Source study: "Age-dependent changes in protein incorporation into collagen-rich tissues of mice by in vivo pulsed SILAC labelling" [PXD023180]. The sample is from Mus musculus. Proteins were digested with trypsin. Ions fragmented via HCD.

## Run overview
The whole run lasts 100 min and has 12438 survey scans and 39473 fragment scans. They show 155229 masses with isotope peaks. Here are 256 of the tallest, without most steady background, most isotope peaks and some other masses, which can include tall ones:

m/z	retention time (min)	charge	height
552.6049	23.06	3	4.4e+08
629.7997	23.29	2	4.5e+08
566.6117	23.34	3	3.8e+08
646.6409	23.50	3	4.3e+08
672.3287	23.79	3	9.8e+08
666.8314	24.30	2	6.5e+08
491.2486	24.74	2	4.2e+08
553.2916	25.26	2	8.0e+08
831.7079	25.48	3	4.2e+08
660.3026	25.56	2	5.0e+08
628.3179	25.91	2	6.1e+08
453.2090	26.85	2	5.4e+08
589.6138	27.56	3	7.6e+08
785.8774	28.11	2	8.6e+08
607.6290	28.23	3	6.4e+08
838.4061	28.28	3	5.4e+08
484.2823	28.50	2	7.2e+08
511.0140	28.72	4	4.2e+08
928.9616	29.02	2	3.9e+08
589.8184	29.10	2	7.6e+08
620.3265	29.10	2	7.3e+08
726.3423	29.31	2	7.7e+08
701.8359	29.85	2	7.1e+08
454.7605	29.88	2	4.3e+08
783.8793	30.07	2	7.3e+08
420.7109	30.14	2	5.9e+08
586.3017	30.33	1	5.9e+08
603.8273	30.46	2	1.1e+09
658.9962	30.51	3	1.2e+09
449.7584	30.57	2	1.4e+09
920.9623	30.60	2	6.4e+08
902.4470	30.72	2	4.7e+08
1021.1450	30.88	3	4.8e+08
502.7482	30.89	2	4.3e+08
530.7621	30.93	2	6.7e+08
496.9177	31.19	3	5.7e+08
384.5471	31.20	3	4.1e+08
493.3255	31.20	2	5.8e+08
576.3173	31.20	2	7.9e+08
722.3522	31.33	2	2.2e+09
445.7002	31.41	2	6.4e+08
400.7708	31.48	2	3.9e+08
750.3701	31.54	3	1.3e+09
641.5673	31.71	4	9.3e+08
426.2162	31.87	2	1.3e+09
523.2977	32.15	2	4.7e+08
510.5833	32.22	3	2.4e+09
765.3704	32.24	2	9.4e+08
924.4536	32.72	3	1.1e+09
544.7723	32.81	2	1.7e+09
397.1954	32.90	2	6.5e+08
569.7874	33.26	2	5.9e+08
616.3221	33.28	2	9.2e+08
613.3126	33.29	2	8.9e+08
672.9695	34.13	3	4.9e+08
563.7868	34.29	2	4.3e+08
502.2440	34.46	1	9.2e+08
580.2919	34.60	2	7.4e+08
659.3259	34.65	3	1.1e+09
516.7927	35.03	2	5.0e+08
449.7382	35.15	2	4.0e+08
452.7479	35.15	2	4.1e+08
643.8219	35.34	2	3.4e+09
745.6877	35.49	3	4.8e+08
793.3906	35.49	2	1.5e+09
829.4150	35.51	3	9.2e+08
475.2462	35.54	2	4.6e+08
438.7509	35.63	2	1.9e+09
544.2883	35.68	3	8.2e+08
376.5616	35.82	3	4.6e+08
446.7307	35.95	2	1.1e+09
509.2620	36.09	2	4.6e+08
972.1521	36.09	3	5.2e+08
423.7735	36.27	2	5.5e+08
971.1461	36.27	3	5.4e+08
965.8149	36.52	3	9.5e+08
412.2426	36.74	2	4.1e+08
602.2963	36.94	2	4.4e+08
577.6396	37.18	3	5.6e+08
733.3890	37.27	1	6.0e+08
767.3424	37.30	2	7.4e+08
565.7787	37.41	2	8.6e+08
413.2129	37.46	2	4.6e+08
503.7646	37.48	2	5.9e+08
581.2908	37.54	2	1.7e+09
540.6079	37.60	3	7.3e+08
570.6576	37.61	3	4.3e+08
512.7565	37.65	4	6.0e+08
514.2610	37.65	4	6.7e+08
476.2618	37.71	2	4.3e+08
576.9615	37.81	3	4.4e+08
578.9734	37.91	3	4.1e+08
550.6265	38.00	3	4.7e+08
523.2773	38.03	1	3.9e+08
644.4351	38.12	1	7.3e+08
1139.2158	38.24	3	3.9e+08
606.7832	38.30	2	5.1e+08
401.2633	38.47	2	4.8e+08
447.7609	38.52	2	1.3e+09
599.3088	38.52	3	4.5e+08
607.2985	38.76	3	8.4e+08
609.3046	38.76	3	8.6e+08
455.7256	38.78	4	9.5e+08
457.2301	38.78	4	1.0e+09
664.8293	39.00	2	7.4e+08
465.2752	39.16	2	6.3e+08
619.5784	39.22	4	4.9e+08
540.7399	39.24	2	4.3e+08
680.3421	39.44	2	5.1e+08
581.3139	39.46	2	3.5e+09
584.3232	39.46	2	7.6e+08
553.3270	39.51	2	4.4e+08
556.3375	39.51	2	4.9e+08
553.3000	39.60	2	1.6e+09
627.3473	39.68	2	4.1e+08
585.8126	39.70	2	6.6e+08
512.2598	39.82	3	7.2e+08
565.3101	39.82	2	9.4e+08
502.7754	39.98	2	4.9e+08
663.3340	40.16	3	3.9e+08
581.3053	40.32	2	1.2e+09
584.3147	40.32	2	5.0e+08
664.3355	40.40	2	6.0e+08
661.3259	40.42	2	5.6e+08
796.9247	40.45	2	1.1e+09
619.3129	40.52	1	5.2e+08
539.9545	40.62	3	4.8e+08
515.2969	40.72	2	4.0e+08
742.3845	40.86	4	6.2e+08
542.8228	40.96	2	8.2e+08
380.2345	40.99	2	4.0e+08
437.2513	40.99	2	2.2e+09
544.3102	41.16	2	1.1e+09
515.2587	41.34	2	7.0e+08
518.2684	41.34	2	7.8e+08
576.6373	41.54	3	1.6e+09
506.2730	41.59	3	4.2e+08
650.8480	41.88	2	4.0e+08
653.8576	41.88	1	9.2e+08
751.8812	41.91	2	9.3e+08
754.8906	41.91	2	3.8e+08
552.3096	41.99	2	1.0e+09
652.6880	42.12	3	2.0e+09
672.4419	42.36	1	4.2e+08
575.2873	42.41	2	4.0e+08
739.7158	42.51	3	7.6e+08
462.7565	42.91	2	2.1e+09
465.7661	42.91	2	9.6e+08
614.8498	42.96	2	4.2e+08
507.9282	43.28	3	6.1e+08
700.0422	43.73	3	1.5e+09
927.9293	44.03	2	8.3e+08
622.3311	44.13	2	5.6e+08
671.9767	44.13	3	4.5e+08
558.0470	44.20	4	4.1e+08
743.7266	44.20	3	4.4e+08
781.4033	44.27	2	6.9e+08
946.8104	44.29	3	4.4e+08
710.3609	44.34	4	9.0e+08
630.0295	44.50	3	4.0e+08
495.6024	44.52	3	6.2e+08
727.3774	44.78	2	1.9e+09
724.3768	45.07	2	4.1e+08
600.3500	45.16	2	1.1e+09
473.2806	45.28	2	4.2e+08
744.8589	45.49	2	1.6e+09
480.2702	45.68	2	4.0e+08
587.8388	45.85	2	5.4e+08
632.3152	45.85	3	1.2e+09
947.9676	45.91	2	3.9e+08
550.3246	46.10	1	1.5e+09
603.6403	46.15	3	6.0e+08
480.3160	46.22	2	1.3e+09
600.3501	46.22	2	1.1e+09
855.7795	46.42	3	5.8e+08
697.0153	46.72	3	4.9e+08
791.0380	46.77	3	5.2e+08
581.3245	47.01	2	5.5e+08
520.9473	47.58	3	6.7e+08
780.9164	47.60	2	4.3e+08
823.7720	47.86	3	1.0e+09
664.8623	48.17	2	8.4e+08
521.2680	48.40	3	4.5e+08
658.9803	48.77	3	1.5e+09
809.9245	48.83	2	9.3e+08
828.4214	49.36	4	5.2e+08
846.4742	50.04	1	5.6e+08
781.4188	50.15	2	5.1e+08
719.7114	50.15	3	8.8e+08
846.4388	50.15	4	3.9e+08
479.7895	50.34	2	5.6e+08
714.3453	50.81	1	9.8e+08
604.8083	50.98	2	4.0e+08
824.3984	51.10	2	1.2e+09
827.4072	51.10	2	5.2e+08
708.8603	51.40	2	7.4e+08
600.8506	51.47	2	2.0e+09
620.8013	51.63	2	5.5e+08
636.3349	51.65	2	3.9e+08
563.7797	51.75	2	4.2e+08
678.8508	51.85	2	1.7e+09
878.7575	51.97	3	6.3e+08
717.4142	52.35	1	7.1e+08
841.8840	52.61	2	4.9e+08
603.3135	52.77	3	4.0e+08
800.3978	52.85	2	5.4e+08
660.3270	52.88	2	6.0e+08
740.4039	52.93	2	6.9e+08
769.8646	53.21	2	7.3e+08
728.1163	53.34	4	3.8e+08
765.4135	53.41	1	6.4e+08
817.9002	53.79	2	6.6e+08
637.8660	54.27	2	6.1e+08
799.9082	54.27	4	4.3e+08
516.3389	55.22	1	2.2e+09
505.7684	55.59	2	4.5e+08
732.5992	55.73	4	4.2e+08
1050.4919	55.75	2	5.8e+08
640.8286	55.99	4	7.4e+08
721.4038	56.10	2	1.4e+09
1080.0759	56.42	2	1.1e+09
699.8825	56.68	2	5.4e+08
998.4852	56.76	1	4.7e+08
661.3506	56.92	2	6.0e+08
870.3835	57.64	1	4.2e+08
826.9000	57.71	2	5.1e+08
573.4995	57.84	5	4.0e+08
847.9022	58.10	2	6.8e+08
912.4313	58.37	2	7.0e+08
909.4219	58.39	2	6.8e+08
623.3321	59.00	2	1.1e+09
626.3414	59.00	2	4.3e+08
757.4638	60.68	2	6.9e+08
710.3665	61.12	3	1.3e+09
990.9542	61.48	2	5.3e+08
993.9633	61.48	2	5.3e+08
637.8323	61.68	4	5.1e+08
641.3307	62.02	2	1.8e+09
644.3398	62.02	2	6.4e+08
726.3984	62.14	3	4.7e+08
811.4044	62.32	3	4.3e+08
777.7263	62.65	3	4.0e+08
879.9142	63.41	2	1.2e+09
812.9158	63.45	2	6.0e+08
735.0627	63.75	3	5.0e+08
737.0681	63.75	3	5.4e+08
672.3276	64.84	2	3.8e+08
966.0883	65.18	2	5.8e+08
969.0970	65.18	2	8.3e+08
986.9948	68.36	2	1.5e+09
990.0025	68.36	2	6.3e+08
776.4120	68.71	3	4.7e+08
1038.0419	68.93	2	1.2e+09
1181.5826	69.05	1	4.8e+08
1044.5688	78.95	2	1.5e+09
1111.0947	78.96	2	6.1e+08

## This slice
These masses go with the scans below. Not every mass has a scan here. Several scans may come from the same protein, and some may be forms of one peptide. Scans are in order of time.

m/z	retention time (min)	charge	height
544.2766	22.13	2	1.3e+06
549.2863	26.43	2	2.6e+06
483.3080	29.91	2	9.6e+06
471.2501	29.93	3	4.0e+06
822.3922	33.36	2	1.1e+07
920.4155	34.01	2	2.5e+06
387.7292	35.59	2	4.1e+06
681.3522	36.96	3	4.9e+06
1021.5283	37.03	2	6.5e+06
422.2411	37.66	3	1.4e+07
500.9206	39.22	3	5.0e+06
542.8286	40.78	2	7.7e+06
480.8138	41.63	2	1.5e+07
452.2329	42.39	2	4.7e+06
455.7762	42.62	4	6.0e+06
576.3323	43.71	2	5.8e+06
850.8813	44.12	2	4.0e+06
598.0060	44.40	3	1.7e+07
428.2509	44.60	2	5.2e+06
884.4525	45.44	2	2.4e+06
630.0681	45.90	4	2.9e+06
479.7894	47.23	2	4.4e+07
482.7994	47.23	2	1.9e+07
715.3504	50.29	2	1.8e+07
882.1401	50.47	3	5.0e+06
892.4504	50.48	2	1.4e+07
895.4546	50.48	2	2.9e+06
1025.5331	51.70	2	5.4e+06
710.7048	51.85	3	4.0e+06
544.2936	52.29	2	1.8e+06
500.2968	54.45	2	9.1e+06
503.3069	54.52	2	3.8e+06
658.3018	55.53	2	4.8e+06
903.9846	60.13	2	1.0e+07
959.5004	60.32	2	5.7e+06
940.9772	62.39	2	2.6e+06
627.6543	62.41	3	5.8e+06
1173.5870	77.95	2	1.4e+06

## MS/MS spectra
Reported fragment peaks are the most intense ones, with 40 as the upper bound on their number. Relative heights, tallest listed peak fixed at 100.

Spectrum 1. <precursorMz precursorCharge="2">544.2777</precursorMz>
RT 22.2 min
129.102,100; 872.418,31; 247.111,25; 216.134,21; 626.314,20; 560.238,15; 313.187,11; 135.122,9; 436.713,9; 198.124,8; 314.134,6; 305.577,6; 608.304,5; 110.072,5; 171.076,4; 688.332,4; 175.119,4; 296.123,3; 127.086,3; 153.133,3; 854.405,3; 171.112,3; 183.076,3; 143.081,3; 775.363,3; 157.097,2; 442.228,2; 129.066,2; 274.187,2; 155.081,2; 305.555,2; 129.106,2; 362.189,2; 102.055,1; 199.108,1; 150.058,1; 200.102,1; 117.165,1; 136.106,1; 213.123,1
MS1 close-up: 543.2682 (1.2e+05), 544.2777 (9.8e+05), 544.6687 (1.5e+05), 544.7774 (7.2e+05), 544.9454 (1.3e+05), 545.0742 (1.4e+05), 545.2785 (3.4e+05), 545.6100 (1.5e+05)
Peak annotations:
mz,ion
150.058,y1
247.111,y2
560.238,y5
688.332,y6
775.363,y7
872.418,y8
436.713,y8++
216.134,b2
313.187,b3
854.405,y8-H2O
198.124,b2-H2O
199.108,b2-NH3
296.123,int PSE-H2O
314.134,int PSE
442.228,int KPSE
626.314,int PSKPSE
102.055,imm E
Shortlist:
- SKPSKPSEPM - 0.99
Protein: Titin (Ttn, A2ASS6)

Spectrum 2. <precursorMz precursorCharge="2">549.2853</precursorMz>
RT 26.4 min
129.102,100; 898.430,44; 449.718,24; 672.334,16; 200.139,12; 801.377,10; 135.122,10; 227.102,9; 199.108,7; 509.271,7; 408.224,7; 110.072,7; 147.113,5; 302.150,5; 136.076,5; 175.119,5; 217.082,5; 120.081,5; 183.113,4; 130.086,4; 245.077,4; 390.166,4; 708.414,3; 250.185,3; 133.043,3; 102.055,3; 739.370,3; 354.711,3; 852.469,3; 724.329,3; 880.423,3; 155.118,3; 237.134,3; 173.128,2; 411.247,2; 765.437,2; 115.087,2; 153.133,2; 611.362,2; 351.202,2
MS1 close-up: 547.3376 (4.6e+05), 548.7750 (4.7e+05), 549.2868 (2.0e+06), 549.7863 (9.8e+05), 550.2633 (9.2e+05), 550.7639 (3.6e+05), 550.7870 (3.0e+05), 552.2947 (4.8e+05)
Peak annotations:
mz,ion
147.113,y1
351.202,y3
408.224,y4
509.271,y5
672.334,y6
801.377,y7
898.430,y8
449.718,y8++
200.139,b2
129.102,y1-H2O
130.086,y1-NH3
880.423,y8-H2O
183.113,b2-NH3
199.108,int PE-CO
227.102,int PE
390.166,int PEY
102.055,imm E
120.081,imm F
136.076,imm Y
Shortlist:
- AKPEYTGGFK - 0.99
Protein: Titin (Ttn, A2ASS6)

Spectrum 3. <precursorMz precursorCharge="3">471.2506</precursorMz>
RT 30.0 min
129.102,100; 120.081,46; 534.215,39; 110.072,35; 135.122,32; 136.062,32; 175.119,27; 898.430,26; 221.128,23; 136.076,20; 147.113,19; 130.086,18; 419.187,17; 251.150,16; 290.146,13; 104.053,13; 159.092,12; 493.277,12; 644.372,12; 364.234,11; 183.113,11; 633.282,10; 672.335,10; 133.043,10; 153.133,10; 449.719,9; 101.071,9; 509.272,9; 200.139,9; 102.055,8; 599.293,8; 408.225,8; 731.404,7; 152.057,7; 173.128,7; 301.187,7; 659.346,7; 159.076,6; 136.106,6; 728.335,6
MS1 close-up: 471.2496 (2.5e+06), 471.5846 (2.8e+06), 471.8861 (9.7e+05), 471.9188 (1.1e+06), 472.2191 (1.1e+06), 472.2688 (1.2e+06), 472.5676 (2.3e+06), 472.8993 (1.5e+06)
Against scan 2, the neutral mass is about 314.17 Da heavier. Shared peaks include that scan's y1, y4, y5, y6, y8 and y8++.
Peak annotations:
mz,ion
147.113,y1
408.225,y4
509.272,y5
672.335,y6
898.430,y8
449.719,y8++
129.102,y1-H2O
130.086,y1-NH3
102.055,imm E
120.081,imm F
136.076,imm Y
159.092,imm W
Shortlist:
- KWAKPEYTGGFK - 0.90
Protein: Titin (Ttn, A2ASS6)

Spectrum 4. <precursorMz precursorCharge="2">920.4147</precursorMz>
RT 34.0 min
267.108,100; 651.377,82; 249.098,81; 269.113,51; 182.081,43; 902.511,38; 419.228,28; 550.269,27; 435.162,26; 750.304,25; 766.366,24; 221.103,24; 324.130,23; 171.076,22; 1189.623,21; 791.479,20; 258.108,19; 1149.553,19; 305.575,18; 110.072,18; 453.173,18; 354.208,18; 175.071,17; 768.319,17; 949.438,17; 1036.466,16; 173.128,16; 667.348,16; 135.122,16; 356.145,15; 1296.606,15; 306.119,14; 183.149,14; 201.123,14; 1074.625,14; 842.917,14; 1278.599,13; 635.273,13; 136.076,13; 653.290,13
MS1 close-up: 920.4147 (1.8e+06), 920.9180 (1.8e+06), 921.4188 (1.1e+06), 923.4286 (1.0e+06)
Peak annotations:
mz,ion
182.081,y1
269.113,y2
356.145,y3
267.108,b2
324.130,b3
453.173,b4
653.290,b6
768.319,b7
1296.606,b12
249.098,b2-H2O
306.119,b3-H2O
435.162,b4-H2O
635.273,b6-H2O
750.304,b7-H2O
949.438,b9-H2O
1036.466,b10-H2O
1149.553,b11-H2O
1278.599,b12-H2O
173.128,int SL-CO
175.071,int SS
201.123,int SL
110.072,imm H
136.076,imm Y
Shortlist:
- EHGESLDKASIESTSSY - 0.99
Protein: Titin (Ttn, A2ASS6)

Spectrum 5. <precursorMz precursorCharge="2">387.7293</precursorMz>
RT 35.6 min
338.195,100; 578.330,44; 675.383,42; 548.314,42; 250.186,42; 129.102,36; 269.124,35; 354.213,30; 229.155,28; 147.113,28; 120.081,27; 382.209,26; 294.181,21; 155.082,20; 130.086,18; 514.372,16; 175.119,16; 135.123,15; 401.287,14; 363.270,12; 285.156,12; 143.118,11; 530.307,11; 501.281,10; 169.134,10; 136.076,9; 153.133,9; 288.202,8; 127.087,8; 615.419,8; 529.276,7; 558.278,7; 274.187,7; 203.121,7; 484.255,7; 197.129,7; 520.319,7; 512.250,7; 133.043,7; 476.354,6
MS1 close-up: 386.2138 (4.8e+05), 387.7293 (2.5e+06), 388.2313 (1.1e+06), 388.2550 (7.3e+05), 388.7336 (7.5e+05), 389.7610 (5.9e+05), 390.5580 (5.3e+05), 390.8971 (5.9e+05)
Peak annotations:
mz,ion
147.113,y1
294.181,y2
578.330,y5
675.383,y6
338.195,y6++
197.129,b2
129.102,y1-H2O
130.086,y1-NH3
169.134,a2
269.124,int PGN
285.156,int GNI
382.209,int PGNI
529.276,int PGNIF
120.081,imm F
Shortlist:
- VPGNIFK - 0.90
Protein: Titin (Ttn, A2ASS6)

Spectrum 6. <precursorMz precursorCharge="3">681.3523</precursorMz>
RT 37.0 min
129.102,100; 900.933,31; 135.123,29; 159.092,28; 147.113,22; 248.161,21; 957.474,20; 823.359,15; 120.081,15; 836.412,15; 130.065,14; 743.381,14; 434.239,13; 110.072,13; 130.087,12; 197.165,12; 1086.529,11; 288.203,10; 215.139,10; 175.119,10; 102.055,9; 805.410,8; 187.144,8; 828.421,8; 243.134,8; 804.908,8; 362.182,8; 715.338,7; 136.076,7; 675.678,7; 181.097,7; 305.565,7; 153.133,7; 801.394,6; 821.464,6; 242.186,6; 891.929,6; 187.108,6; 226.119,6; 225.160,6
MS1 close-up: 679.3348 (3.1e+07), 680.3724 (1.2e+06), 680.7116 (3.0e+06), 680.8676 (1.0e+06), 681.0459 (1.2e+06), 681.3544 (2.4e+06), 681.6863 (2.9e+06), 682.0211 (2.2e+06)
Peak annotations:
mz,ion
147.113,y1
248.161,y2
434.239,y3
1086.529,y9
836.412,y15++
900.933,y16++
957.474,y17++
242.186,b2
804.908,b15++
129.102,y1-H2O
130.087,y1-NH3
891.929,y16-H2O++
225.160,b2-NH3
675.678,p-NH3+++
102.055,imm E
159.092,imm W
805.410,b15++ iso1
Shortlist:
- KLEADVSGRPPPTMEWTK - 0.90
Protein: Titin (Ttn, A2ASS6)

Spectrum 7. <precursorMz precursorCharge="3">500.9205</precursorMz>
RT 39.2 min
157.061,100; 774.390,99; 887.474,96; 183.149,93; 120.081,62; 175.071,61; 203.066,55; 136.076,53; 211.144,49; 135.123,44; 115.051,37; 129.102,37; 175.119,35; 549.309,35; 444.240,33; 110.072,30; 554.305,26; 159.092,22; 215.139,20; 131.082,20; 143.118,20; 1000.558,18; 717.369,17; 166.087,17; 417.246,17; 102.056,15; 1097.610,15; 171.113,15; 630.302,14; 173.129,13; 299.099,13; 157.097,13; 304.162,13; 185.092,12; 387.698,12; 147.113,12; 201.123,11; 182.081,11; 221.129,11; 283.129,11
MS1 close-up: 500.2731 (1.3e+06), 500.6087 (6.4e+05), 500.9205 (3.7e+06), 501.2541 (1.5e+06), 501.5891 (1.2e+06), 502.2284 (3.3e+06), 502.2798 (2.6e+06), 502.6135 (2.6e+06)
Peak annotations:
mz,ion
175.119,y1
304.162,y2
417.246,y3
554.305,y4
717.369,y5
774.390,y6
387.698,y6++
887.474,y7
444.240,y7++
1000.558,y8
1097.610,y9
549.309,y9++
203.066,b2
299.099,b4-H2O
175.071,a2
115.051,int GG
143.118,int LG-CO
157.097,int SP-CO
171.113,int LG
183.149,int PI-CO
185.092,int SP
211.144,int PI
102.056,imm E
110.072,imm H
136.076,imm Y
Shortlist:
- SDGGSPILGYHIER - 0.99
Protein: Titin (Ttn, A2ASS6)

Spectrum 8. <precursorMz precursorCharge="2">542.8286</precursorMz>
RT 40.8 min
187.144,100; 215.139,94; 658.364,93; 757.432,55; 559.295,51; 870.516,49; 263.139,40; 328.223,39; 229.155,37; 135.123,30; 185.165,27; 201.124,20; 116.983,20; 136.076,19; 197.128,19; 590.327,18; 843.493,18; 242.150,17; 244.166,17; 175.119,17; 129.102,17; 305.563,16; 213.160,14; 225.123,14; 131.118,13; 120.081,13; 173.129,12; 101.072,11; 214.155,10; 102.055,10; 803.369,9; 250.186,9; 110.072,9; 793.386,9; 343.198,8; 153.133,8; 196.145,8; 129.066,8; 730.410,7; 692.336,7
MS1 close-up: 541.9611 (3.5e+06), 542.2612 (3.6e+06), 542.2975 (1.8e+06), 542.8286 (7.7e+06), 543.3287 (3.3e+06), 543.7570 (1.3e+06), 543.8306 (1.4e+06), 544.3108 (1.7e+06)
Peak annotations:
mz,ion
175.119,y1
559.295,y5
658.364,y6
757.432,y7
870.516,y8
215.139,b2
328.223,b3
197.128,b2-H2O
187.144,a2
185.165,int LV-CO
213.160,int LV
Shortlist:
- TLLVVGNVNR - 0.99
Protein: Titin (Ttn, A2ASS6)

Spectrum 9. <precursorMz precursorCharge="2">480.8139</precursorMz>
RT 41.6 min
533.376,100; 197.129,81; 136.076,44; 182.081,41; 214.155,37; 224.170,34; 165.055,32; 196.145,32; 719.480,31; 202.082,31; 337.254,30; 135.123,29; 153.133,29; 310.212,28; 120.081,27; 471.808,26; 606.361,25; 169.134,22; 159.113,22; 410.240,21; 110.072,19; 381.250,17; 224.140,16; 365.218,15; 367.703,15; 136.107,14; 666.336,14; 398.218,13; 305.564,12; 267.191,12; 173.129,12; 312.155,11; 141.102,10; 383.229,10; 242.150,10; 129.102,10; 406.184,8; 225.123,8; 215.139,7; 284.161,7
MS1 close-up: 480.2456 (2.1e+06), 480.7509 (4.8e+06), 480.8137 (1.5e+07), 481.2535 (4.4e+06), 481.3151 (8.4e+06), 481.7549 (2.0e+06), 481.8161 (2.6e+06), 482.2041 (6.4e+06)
Peak annotations:
mz,ion
153.133,y1
224.170,y2
337.254,y3
533.376,y5
267.191,y5++
719.480,y7
242.150,b2
135.123,y1-H2O
136.107,y1-NH3
224.140,b2-H2O
225.123,b2-NH3
312.155,b3-NH3
410.240,b4-H2O
606.361,b6-H2O
214.155,a2
471.808,p-H2O++
169.134,int VP-CO
197.129,int VP
284.161,int SVP
310.212,int PVI
381.250,int PVIA
383.229,int SVPV
Shortlist:
- QLSVPVIAK[Label:13C(6)] - 0.99
Protein: Titin (Ttn, A2ASS6)

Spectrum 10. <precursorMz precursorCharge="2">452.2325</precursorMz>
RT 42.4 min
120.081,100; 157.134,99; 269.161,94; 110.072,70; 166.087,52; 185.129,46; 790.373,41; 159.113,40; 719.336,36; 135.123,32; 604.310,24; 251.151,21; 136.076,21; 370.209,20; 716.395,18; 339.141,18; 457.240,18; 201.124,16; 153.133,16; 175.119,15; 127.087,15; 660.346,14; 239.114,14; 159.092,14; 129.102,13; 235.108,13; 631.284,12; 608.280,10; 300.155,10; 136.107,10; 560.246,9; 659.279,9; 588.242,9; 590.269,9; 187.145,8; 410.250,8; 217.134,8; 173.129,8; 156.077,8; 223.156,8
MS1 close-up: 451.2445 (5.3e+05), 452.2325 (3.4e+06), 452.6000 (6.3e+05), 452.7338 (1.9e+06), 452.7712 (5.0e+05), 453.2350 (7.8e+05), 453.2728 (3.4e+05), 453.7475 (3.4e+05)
Peak annotations:
mz,ion
269.161,y2
370.209,y3
457.240,y4
604.310,y5
719.336,y6
790.373,y7
185.129,b2
300.155,b3
251.151,y2-H2O
157.134,a2
235.108,int FS
239.114,int TH
110.072,imm H
120.081,imm F
Shortlist:
- IADFSTHL - 0.99
Protein: Titin (Ttn, A2ASS6)

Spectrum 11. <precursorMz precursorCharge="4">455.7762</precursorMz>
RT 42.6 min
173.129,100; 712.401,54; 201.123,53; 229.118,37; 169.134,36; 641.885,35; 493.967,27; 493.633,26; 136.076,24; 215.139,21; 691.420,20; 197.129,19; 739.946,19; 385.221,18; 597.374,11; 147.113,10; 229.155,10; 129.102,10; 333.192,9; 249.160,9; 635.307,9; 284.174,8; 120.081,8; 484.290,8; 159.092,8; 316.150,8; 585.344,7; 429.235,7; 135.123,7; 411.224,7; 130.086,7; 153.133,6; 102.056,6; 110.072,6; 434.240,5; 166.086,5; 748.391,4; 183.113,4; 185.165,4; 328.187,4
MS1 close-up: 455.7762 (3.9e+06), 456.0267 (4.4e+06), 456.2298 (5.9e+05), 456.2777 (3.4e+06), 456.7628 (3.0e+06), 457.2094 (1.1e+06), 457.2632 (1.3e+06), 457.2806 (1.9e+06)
Peak annotations:
mz,ion
147.113,y1
333.192,y2
434.240,y3
585.344,y10++
641.885,y11++
691.420,y12++
739.946,y13++
493.633,y13+++
229.118,b2
129.102,y1-H2O
130.086,y1-NH3
201.123,a2
102.056,imm E
159.092,imm W
493.967,y13+++ iso1
Shortlist:
- VEIPVLGRPKPTVTWK - 0.99
Protein: Titin (Ttn, A2ASS6)

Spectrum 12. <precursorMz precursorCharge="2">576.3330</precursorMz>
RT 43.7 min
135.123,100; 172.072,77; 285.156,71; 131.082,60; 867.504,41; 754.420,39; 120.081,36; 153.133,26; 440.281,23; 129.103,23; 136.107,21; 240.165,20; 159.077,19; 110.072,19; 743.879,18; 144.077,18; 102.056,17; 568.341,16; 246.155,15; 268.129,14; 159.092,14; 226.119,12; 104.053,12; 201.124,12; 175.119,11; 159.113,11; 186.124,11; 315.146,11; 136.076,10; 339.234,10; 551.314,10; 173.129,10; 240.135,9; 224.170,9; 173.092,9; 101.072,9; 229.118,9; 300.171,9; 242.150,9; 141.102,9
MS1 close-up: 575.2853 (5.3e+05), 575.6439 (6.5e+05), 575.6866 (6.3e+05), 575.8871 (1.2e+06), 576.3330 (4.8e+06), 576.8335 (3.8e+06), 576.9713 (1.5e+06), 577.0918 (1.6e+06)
Peak annotations:
mz,ion
153.133,y1
240.165,y2
339.234,y3
440.281,y4
568.341,y5
754.420,y6
867.504,y7
172.072,b2
285.156,b3
135.123,y1-H2O
136.107,y1-NH3
551.314,y5-NH3
268.129,b3-NH3
144.077,a2
173.129,int TV-CO
201.124,int TV
300.171,int LW
315.146,int WQ
101.072,imm Q
159.092,imm W
Shortlist:
- NGILWQTVSK[Label:13C(6)] - 0.99
Protein: Titin (Ttn, A2ASS6)

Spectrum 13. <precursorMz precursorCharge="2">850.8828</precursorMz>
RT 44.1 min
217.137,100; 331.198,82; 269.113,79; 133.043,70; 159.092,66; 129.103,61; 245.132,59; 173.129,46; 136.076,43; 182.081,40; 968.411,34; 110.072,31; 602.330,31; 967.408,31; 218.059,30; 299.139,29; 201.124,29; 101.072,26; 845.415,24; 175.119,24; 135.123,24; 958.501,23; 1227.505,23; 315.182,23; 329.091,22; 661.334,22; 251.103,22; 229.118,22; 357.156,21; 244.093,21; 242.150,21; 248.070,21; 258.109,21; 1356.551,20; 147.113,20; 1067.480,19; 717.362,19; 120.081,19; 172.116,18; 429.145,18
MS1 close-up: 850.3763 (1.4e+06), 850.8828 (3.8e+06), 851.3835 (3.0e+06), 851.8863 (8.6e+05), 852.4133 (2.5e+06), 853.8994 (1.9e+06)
Peak annotations:
mz,ion
182.081,y1
269.113,y2
429.145,y3
602.330,b5
717.362,b6
845.415,b7
958.501,b8
251.103,y2-H2O
357.156,b3-H2O
101.072,imm Q
133.043,imm C(cam)
136.076,imm Y
159.092,imm W
Shortlist:
- TSWKVDQLQEGC[Carbamidomethyl]SY - 0.99
Protein: Titin (Ttn, A2ASS6)

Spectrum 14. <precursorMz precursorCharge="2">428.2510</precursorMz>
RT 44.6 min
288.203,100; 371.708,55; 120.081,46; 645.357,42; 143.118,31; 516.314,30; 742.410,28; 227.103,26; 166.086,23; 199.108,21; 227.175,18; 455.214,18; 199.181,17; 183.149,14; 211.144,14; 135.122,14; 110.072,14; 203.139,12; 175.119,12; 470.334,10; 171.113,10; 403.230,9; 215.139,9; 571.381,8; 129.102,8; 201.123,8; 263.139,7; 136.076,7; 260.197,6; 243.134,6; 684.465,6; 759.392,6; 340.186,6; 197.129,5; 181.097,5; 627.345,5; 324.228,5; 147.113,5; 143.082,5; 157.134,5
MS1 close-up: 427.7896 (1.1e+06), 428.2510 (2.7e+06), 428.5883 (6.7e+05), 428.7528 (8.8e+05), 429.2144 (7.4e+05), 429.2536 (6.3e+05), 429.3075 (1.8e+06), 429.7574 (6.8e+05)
Peak annotations:
mz,ion
175.119,y1
288.203,y2
403.230,y3
516.314,y4
645.357,y5
742.410,y6
371.708,y6++
211.144,b2
340.186,b3
627.345,y5-H2O
183.149,a2
199.108,int PE-CO
215.139,int EL-CO
227.103,int PE
243.134,int EL
455.214,int PELD
Shortlist:
- LPELDLR - 0.99
Protein: Titin (Ttn, A2ASS6) (or a close relative)

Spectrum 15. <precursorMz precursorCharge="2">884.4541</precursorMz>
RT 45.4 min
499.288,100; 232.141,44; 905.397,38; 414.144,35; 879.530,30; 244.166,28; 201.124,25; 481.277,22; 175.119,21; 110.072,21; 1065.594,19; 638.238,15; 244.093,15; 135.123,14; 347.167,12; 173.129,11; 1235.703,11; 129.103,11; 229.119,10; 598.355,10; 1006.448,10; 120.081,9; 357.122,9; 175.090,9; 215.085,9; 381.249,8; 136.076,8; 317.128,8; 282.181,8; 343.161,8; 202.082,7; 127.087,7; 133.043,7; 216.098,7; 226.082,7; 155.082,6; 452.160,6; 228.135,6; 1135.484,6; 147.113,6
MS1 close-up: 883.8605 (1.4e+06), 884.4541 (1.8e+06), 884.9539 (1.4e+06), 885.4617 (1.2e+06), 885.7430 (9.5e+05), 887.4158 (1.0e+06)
Peak annotations:
mz,ion
147.113,y1
244.166,y2
499.288,y5
598.355,y6
879.530,y9
1065.594,y11
1235.703,y13
317.128,b3
129.103,y1-H2O
481.277,y5-H2O
175.090,a2
228.135,int GLG
282.181,int PAL
381.249,int PALV
Shortlist:
- AMNSEGLGEPALVPGTPK - 0.90
Protein: Titin (Ttn, A2ASS6)

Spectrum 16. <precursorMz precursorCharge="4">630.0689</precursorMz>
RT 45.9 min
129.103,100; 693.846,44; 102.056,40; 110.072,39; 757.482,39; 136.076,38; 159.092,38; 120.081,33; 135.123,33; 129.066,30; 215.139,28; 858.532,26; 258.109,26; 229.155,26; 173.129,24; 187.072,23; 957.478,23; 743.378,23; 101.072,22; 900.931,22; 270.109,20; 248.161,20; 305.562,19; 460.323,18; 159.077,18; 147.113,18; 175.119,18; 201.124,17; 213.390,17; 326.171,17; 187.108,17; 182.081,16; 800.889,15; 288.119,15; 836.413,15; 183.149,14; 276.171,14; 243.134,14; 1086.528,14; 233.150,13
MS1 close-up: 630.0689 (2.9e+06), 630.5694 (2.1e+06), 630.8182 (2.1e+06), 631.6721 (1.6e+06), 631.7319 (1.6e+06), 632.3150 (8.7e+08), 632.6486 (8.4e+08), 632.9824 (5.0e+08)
Relative to scan 6, the neutral mass is about 475.21 Da heavier. The peaks in common include that scan's y1, y2, y9, y15++, y16++ and y17++.
Peak annotations:
mz,ion
147.113,y1
248.161,y2
1086.528,y9
693.846,y12++
743.378,y13++
800.889,y14++
836.413,y15++
900.931,y16++
957.478,y17++
129.066,b2
258.109,b3
129.103,y1-H2O
101.072,a2
102.056,imm E
120.081,imm F
159.092,imm W
Shortlist:
- AGEAFKLEADVSGRPPPTMEWTK - 0.99
Protein: Titin (Ttn, A2ASS6)

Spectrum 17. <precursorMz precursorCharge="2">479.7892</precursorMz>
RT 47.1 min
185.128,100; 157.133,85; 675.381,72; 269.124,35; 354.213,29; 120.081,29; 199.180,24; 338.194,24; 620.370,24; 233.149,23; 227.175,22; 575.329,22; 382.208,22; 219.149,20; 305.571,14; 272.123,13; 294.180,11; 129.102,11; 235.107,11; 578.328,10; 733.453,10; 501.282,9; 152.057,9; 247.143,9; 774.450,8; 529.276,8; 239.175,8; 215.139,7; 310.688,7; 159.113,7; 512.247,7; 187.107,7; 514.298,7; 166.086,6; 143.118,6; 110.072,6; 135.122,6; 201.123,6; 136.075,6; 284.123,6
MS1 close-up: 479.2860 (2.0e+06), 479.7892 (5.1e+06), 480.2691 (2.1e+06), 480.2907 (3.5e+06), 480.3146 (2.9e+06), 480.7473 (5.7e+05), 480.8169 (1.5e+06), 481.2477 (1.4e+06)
Compared with scan 5, the neutral mass is about 184.12 Da heavier. Shared peaks include that scan's y2, y5, y6 and y6++.
Peak annotations:
mz,ion
294.180,y2
578.328,y5
675.381,y6
338.194,y6++
774.450,y7
185.128,b2
129.102,y1-H2O
157.133,a2
269.124,int PGN
382.208,int PGNI
529.276,int PGNIF
120.081,imm F
Shortlist:
- ALVPGNIFK - 0.98
Protein: Titin (Ttn, A2ASS6)

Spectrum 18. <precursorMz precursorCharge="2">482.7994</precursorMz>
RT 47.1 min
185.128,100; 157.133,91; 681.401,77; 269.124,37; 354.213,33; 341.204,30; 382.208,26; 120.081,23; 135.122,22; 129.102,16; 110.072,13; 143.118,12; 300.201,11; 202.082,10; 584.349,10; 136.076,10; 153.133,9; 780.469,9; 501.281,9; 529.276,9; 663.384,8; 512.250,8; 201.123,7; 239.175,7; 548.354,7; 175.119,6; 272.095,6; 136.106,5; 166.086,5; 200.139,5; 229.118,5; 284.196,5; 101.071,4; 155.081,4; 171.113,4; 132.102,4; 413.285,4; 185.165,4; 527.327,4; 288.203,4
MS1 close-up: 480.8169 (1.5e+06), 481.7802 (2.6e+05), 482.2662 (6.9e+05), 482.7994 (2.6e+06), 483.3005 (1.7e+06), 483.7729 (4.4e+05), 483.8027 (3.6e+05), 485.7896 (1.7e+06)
Against scan 17, this peptide measures about 6.02 Da heavier. Recurring here: that scan's b2. Moved by the same mass, divided by the ion's charge: scan 17's y2 to 300.201, y5 to 584.349, y6 to 681.401, y6++ to 341.204, y7 to 780.469.
Peak annotations:
mz,ion
153.133,y1
300.201,y2
413.285,y3
527.327,y4
584.349,y5
681.401,y6
341.204,y6++
780.469,y7
185.128,b2
284.196,b3
135.122,y1-H2O
136.106,y1-NH3
157.133,a2
155.081,int PG
269.124,int PGN
382.208,int PGNI
529.276,int PGNIF
120.081,imm F
Shortlist:
- ALVPGNIFK[Label:13C(6)] - 0.99
Protein: Titin (Ttn, A2ASS6)

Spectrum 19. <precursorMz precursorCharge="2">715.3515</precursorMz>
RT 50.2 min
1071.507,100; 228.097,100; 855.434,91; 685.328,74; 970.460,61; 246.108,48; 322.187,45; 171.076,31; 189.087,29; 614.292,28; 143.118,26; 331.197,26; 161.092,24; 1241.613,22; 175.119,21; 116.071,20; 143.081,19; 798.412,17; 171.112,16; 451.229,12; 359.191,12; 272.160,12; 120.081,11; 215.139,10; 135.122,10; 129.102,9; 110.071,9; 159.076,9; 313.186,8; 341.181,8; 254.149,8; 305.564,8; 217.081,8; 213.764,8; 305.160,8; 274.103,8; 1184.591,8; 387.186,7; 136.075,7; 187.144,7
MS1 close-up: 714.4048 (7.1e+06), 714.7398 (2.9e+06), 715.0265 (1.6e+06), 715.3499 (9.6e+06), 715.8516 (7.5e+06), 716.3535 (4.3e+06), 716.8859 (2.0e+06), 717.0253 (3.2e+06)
Peak annotations:
mz,ion
175.119,y1
322.187,y2
451.229,y3
614.292,y4
685.328,y5
798.412,y6
855.434,y7
970.460,y8
1071.507,y9
1184.591,y10
1241.613,y11
189.087,b2
246.108,b3
359.191,b4
305.160,y2-NH3
171.076,b2-H2O
228.097,b3-H2O
341.181,b4-H2O
161.092,a2
331.197,a4
143.118,int GL-CO
159.076,int TG
171.112,int GL
187.144,int LT-CO
215.139,int LT
217.081,int TD
254.149,int TGL-H2O
272.160,int TGL
274.103,int TDG
387.186,int GLTD
120.081,imm F
136.075,imm Y
Shortlist:
- STGLTDGIAYEFR - 0.99
Protein: Titin (Ttn, A2ASS6)

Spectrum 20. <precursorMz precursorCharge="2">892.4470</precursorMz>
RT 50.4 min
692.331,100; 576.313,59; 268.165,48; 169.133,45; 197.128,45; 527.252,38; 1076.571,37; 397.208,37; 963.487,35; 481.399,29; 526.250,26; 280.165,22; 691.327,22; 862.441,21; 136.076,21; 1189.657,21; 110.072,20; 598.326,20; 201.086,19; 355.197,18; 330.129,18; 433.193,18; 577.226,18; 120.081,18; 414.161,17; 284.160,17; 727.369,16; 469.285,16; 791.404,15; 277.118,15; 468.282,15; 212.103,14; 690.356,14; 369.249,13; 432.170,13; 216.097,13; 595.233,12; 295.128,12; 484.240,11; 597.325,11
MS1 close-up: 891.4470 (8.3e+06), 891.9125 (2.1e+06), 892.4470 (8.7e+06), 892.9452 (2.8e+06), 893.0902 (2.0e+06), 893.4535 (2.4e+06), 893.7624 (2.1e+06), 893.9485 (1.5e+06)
Peak annotations:
mz,ion
576.313,y6
690.356,y7
791.404,y8
862.441,y9
963.487,y10
1076.571,y11
1189.657,y12
432.170,b5
595.233,b6
414.161,b5-H2O
577.226,b6-H2O
212.103,int PGG
216.097,int SGA
120.081,imm F
136.076,imm Y
Shortlist:
- TDSGAYILTATNPGGFAK - 0.90
Protein: Titin (Ttn, A2ASS6)

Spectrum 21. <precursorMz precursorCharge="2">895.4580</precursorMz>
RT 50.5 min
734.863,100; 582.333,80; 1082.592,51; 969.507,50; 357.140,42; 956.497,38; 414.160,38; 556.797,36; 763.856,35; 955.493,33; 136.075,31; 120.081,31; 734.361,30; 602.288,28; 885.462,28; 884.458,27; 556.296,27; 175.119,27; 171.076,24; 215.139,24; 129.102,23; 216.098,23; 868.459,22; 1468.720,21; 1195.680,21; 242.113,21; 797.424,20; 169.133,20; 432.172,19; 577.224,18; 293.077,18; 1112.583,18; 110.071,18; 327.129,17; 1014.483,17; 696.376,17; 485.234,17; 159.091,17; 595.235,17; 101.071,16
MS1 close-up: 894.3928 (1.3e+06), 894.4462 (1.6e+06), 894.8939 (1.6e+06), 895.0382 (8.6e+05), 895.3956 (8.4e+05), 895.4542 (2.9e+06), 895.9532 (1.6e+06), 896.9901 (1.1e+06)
Against scan 20, the neutral mass is about 6.02 Da heavier. Recurring here: that scan's b5 and b6. Shifted by that mass: scan 20's y6 to 582.333, y7 to 696.376, y8 to 797.424, y9 to 868.459, y10 to 969.507.
Peak annotations:
mz,ion
582.333,y6
696.376,y7
797.424,y8
868.459,y9
969.507,y10
1082.592,y11
1195.680,y12
432.172,b5
595.235,b6
414.160,b5-H2O
577.224,b6-H2O
216.098,int SGA
120.081,imm F
136.075,imm Y
Shortlist:
- TDSGAYILTATNPGGFAK[Label:13C(6)] - 0.90
Protein: Titin (Ttn, A2ASS6)

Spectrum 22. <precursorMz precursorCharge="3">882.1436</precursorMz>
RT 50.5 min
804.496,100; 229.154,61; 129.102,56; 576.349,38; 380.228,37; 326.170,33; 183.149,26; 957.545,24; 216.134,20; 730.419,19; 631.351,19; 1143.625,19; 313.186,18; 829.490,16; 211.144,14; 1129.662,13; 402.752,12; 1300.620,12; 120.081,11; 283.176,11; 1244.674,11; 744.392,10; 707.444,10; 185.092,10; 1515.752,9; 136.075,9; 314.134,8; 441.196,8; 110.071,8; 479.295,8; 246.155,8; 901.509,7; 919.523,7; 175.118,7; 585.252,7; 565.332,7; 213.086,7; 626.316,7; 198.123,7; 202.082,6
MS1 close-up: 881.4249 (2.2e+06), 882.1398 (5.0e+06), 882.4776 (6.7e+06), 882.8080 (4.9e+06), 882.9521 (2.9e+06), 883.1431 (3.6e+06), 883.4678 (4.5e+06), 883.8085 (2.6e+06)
Peak annotations:
mz,ion
229.154,y2
707.444,y7
804.496,y8
402.752,y8++
919.523,y9
1129.662,y11
565.332,y11++
1244.674,y12
216.134,b2
313.186,b3
1515.752,b14
211.144,y2-H2O
901.509,y9-H2O
198.123,b2-H2O
185.092,int PS
213.086,int DP
283.176,int PGK
314.134,int PSE
326.170,int LDP
380.228,int PPGK
441.196,int DPID
479.295,int PGKPV
576.349,int PPGKPV
626.316,int PSKPSE
120.081,imm F
Shortlist:
- SKPSKPSEPMFALDPIDPPGKPVPL - 0.90
Protein: Titin (Ttn, A2ASS6)

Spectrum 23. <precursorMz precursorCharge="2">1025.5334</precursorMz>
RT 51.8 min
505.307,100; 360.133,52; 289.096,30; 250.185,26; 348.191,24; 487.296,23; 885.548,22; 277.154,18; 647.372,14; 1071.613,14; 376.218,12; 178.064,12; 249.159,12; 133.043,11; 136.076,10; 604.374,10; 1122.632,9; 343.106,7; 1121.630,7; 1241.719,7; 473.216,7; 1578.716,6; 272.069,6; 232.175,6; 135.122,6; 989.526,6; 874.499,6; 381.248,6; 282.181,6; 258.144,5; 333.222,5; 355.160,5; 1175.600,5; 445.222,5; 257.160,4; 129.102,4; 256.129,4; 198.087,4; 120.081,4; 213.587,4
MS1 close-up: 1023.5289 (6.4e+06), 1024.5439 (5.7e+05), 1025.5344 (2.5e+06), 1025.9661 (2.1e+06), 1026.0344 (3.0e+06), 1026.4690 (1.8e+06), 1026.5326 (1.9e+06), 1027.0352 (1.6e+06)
Peak annotations:
mz,ion
250.185,y2
505.307,y5
604.374,y6
885.548,y9
1071.613,y11
1241.719,y13
277.154,b2
348.191,b3
135.122,y1-H2O
232.175,y2-H2O
333.222,y3-H2O
487.296,y5-H2O
249.159,a2
256.129,int PGT
282.181,int PAL
355.160,int GEPA
381.248,int PALV
136.076,imm Y
Shortlist:
- IYAMNSEGLGEPALVPGTPK[Label:13C(6)] - 0.90
Protein: Titin (Ttn, A2ASS6)

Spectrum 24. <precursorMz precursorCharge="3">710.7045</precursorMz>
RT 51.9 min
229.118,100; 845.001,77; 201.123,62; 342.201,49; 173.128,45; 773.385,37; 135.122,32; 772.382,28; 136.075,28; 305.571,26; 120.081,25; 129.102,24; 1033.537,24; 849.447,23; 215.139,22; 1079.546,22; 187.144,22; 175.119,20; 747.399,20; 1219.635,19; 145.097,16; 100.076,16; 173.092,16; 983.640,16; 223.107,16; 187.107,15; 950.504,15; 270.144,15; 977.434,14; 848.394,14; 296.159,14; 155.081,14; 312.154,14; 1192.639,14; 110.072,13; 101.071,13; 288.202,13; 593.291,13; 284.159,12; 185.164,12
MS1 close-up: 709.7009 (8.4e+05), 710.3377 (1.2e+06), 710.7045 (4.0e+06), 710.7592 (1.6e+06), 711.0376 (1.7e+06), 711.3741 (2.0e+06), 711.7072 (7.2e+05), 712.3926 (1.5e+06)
Peak annotations:
mz,ion
175.119,y1
288.202,y2
950.504,y7
1079.546,y8
1192.639,y9
747.399,y12++
173.092,b2
155.081,b2-H2O
145.097,a2
101.071,imm Q
136.075,imm Y
Shortlist:
- ATSYTITSLIENQEYKIR - 0.90
Protein: Titin (Ttn, A2ASS6)

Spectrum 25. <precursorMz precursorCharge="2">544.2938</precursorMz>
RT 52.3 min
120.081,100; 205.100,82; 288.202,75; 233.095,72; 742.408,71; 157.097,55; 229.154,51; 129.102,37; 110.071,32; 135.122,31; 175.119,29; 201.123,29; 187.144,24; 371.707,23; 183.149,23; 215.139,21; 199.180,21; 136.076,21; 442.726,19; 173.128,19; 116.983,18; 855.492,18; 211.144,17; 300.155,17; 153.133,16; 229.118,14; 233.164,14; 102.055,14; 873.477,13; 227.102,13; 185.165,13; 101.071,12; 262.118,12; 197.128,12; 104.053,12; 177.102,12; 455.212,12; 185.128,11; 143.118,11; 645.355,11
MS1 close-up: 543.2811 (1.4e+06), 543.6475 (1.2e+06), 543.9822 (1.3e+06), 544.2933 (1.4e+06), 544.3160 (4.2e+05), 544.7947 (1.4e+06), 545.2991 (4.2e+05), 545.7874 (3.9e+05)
Against scan 14, this peptide measures about 232.09 Da heavier. The peaks in common include scan 14's y1, y2, y5, y6 and y6++.
Peak annotations:
mz,ion
175.119,y1
288.202,y2
645.355,y5
742.408,y6
371.707,y6++
855.492,y7
233.095,b2
205.100,a2
455.212,int PELD
102.055,imm E
104.053,imm M
Shortlist:
- TMLPELDLR - 0.99
Protein: Titin (Ttn, A2ASS6)

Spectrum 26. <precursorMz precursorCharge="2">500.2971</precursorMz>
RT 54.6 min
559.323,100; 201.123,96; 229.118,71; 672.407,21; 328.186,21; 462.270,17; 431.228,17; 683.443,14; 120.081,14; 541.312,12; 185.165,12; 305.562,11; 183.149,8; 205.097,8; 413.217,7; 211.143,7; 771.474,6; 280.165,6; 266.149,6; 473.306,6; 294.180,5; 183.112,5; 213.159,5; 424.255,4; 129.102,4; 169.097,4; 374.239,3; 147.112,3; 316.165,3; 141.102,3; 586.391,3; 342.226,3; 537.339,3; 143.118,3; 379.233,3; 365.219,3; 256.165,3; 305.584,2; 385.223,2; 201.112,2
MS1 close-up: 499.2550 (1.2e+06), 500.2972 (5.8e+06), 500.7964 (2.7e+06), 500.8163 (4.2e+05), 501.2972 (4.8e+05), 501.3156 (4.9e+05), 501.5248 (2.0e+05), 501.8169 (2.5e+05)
Peak annotations:
mz,ion
147.112,y1
294.180,y2
365.219,y3
462.270,y4
559.323,y5
280.165,y5++
672.407,y6
771.474,y7
229.118,b2
328.186,b3
129.102,y1-H2O
201.123,a2
141.102,int PA-CO
169.097,int PA
183.149,int IP-CO
185.165,int LV-CO
211.143,int IP
213.159,int LV
266.149,int PPA
316.165,int PAF
379.233,int IPPA
413.217,int PPAF
120.081,imm F
Shortlist:
- DLVIPPAFK - 0.99
Protein: Titin (Ttn, A2ASS6)

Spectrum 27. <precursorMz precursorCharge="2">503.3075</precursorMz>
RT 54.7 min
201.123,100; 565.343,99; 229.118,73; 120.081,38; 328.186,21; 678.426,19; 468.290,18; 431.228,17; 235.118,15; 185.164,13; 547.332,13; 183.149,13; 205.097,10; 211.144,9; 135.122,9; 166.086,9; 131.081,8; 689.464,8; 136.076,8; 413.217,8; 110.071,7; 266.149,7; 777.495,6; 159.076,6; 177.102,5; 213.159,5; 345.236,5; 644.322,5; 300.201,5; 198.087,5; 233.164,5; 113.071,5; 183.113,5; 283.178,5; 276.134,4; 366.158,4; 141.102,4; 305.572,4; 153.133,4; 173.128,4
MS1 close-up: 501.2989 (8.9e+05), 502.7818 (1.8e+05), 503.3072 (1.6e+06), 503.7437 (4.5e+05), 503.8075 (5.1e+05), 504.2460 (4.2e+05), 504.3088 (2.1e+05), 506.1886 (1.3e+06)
Against scan 26, the neutral mass is about 6.02 Da heavier. Shared peaks include that scan's b2 and b3. Shifted by that mass, divided by the ion's charge: scan 26's y1 to 153.133, y2 to 300.201, y4 to 468.290, y5 to 565.343, y5++ to 283.178.
Peak annotations:
mz,ion
153.133,y1
300.201,y2
468.290,y4
565.343,y5
283.178,y5++
678.426,y6
777.495,y7
229.118,b2
328.186,b3
135.122,y1-H2O
201.123,a2
183.149,int IP-CO
185.164,int LV-CO
211.144,int IP
213.159,int LV
266.149,int PPA
413.217,int PPAF
120.081,imm F
Shortlist:
- DLVIPPAFK[Label:13C(6)] - 0.99
Protein: Titin (Ttn, A2ASS6)

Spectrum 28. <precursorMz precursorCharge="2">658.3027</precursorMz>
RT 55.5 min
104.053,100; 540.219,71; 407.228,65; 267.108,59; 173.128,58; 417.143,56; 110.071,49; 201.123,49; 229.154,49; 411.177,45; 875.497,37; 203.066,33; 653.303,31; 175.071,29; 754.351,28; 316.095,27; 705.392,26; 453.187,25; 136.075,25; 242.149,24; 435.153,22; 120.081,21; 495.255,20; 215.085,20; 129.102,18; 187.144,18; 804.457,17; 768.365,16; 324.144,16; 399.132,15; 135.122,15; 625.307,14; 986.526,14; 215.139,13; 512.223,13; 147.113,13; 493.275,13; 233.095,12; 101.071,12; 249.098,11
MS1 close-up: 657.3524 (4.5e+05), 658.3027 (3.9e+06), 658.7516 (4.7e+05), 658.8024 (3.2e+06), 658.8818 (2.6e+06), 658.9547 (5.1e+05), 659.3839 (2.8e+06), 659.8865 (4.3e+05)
Peak annotations:
mz,ion
229.154,y2
495.255,y4
768.365,y6
203.066,b2
435.153,b4
316.095,b3-H2O
417.143,b4-H2O
175.071,a2
411.177,int SWH
453.187,int WHE
540.219,int SWHE
104.053,imm M
110.071,imm H
Shortlist:
- DSMTISWHEPL - 0.99
Protein: Titin (Ttn, A2ASS6)

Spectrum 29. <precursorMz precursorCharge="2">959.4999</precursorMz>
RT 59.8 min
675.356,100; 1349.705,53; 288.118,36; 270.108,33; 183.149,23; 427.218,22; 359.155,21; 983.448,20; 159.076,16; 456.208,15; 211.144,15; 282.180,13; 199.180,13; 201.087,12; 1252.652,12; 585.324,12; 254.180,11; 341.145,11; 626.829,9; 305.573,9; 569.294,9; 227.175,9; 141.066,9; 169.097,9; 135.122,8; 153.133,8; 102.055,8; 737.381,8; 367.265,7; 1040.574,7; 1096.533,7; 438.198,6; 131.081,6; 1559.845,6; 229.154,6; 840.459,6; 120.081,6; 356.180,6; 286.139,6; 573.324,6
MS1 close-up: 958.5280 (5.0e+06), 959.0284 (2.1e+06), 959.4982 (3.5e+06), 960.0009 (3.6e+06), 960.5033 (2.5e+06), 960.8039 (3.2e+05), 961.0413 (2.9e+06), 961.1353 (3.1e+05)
Peak annotations:
mz,ion
153.133,y1
254.180,y2
367.265,y3
840.459,y7
1040.574,y9
1252.652,y11
626.829,y11++
1349.705,y12
675.356,y12++
1559.845,y14
159.076,b2
288.118,b3
359.155,b4
456.208,b5
569.294,b6
135.122,y1-H2O
141.066,b2-H2O
270.108,b3-H2O
341.145,b4-H2O
438.198,b5-H2O
131.081,a2
169.097,int AP
183.149,int PL-CO
201.087,int EA
211.144,int PL
282.180,int APL
102.055,imm E
Shortlist:
- ASEAPLPPDSLNIMDITK[Label:13C(6)] - 0.99
Protein: Titin (Ttn, A2ASS6)

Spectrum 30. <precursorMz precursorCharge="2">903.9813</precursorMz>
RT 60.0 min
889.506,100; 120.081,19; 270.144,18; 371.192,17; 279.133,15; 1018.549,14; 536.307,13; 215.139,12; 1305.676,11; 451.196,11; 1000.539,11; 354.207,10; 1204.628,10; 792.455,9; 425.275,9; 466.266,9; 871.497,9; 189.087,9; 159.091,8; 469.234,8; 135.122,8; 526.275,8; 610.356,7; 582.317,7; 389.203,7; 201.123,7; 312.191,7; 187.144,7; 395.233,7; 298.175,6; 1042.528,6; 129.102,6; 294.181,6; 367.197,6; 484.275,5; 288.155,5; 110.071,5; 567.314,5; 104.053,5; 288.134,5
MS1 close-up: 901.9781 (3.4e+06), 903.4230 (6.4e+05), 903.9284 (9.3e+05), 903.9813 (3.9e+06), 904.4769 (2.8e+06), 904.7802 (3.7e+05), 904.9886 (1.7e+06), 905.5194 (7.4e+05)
Peak annotations:
mz,ion
354.207,y4
469.234,y5
582.317,y6
792.455,y8
889.506,y9
1018.549,y10
1204.628,y11
1305.676,y12
189.087,b2
288.155,b3
389.203,b4
135.122,y1-H2O
871.497,y9-H2O
1000.539,y10-H2O
270.144,b3-H2O
371.192,b4-H2O
484.275,b5-H2O
187.144,int TL-CO
201.123,int VT
215.139,int TL
288.134,int TW
536.307,int PPLLD
159.091,imm W
Shortlist:
- TSVTLTWEPPLLDGGSK[Label:13C(6)] - 0.99
Protein: Titin (Ttn, A2ASS6)

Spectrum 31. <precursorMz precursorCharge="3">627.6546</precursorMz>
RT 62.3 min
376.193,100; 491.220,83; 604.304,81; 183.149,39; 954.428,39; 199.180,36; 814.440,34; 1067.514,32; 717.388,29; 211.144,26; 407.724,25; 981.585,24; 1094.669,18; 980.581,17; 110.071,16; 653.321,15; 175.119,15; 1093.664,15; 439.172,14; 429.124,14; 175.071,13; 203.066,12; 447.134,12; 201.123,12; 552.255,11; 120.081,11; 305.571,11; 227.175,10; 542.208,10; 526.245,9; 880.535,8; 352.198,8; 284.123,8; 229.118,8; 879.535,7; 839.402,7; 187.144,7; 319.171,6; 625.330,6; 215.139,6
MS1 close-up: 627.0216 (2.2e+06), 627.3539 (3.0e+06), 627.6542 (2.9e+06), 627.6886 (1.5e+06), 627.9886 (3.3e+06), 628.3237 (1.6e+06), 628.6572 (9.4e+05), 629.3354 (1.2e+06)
Peak annotations:
mz,ion
175.119,y1
319.171,y3
376.193,y4
491.220,y5
604.304,y6
717.388,y7
814.440,y8
407.724,y8++
203.066,b2
653.321,b6
839.402,b7
954.428,b8
1067.514,b9
284.123,b3-H2O
175.071,a2
625.330,a6
183.149,int LP-CO
187.144,int TL-CO
199.180,int LI-CO
201.123,int VT
211.144,int LP
215.139,int TL
227.175,int LI
229.118,int DL
352.198,int TLH
439.172,int HWD
552.255,int LHWD
110.071,imm H
Shortlist:
- DSVTLHWDLPLIDGGSR - 0.99
Protein: Titin (Ttn, A2ASS6)

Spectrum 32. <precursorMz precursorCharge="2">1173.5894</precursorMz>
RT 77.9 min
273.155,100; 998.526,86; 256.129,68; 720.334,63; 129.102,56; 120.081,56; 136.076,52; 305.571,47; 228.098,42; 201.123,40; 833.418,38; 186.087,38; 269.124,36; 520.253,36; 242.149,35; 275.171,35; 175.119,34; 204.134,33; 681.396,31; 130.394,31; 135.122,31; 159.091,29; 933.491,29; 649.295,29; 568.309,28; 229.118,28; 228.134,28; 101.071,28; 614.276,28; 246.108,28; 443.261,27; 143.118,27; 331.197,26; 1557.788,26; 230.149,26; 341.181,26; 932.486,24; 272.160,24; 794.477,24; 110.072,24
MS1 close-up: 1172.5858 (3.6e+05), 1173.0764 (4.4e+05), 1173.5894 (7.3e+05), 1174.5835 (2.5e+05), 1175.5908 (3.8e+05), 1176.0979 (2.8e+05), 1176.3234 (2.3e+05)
Peak annotations:
mz,ion
204.134,y2
275.171,y3
520.253,y5
649.295,y6
720.334,y7
833.418,y8
932.486,y9
246.108,b3
129.102,y1-H2O
228.098,b3-H2O
341.181,b4-H2O
614.276,b7-H2O
242.149,int GIA
272.160,int TGL
120.081,imm F
136.076,imm Y
933.491,y9 iso1
Shortlist:
- STGLTDGIAYEFRVIAENMAGK isolated at M+3 - 0.90
Protein: Titin (Ttn, A2ASS6)

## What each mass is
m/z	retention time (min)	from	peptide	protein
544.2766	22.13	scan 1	SKPSKPSEPM	Ttn
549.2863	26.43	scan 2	AKPEYTGGFK	Ttn
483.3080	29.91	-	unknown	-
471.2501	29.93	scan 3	KWAKPEYTGGFK	Ttn
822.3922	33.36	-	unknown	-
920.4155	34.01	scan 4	EHGESLDKASIESTSSY	Ttn
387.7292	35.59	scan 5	VPGNIFK	Ttn
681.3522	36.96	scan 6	KLEADVSGRPPPTMEWTK	Ttn
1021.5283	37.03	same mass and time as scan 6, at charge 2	KLEADVSGRPPPTMEWTK	Ttn
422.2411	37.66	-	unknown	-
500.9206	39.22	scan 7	SDGGSPILGYHIER	Ttn
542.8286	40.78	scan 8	TLLVVGNVNR	Ttn
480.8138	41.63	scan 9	QLSVPVIAK[Label:13C(6)]	Ttn
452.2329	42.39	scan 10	IADFSTHL	Ttn
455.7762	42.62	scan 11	VEIPVLGRPKPTVTWK	Ttn
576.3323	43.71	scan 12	NGILWQTVSK[Label:13C(6)]	Ttn
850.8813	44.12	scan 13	TSWKVDQLQEGC[Carbamidomethyl]SY	Ttn
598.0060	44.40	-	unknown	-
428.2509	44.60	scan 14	LPELDLR	Ttn (or a close relative)
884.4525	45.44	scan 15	AMNSEGLGEPALVPGTPK	Ttn
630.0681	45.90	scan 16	AGEAFKLEADVSGRPPPTMEWTK	Ttn
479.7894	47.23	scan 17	ALVPGNIFK	Ttn
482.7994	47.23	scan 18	ALVPGNIFK[Label:13C(6)]	Ttn
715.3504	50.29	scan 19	STGLTDGIAYEFR	Ttn
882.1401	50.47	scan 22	SKPSKPSEPMFALDPIDPPGKPVPL	Ttn
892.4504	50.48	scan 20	TDSGAYILTATNPGGFAK	Ttn
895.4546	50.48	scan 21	TDSGAYILTATNPGGFAK[Label:13C(6)]	Ttn
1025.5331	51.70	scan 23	IYAMNSEGLGEPALVPGTPK[Label:13C(6)]	Ttn
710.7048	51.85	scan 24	ATSYTITSLIENQEYKIR	Ttn
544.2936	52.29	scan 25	TMLPELDLR	Ttn
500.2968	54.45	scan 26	DLVIPPAFK	Ttn
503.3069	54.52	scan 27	DLVIPPAFK[Label:13C(6)]	Ttn
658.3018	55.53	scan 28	DSMTISWHEPL	Ttn
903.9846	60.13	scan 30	TSVTLTWEPPLLDGGSK[Label:13C(6)]	Ttn
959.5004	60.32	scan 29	ASEAPLPPDSLNIMDITK[Label:13C(6)]	Ttn
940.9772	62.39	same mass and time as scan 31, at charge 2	DSVTLHWDLPLIDGGSR	Ttn
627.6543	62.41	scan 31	DSVTLHWDLPLIDGGSR	Ttn
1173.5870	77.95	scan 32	STGLTDGIAYEFRVIAENMAGK isolated at M+3	Ttn

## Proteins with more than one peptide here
- Scans 1, 2, 3, 4, 5, 6, 7, 8, 9, 10, 11, 12, 13, 14, 15, 16, 17, 18, 19, 20, 21, 22, 23, 24, 25, 26, 27, 28, 29, 30, 31 and 32: 29 peptides of Titin (Ttn, A2ASS6). These scans cover residues 22671-22687, 22750-22767, 22849-22857, 22874-22889, 23062-23086, 23090-23155, 23165-23176, 23264-23286, 23301-23308, 23316-23333, 23602-23639, 23686-23712, 23755-23771, 23797-23810 and 23923-23940 of its 35213 residues. 1 of the peptides could also come from a close relative.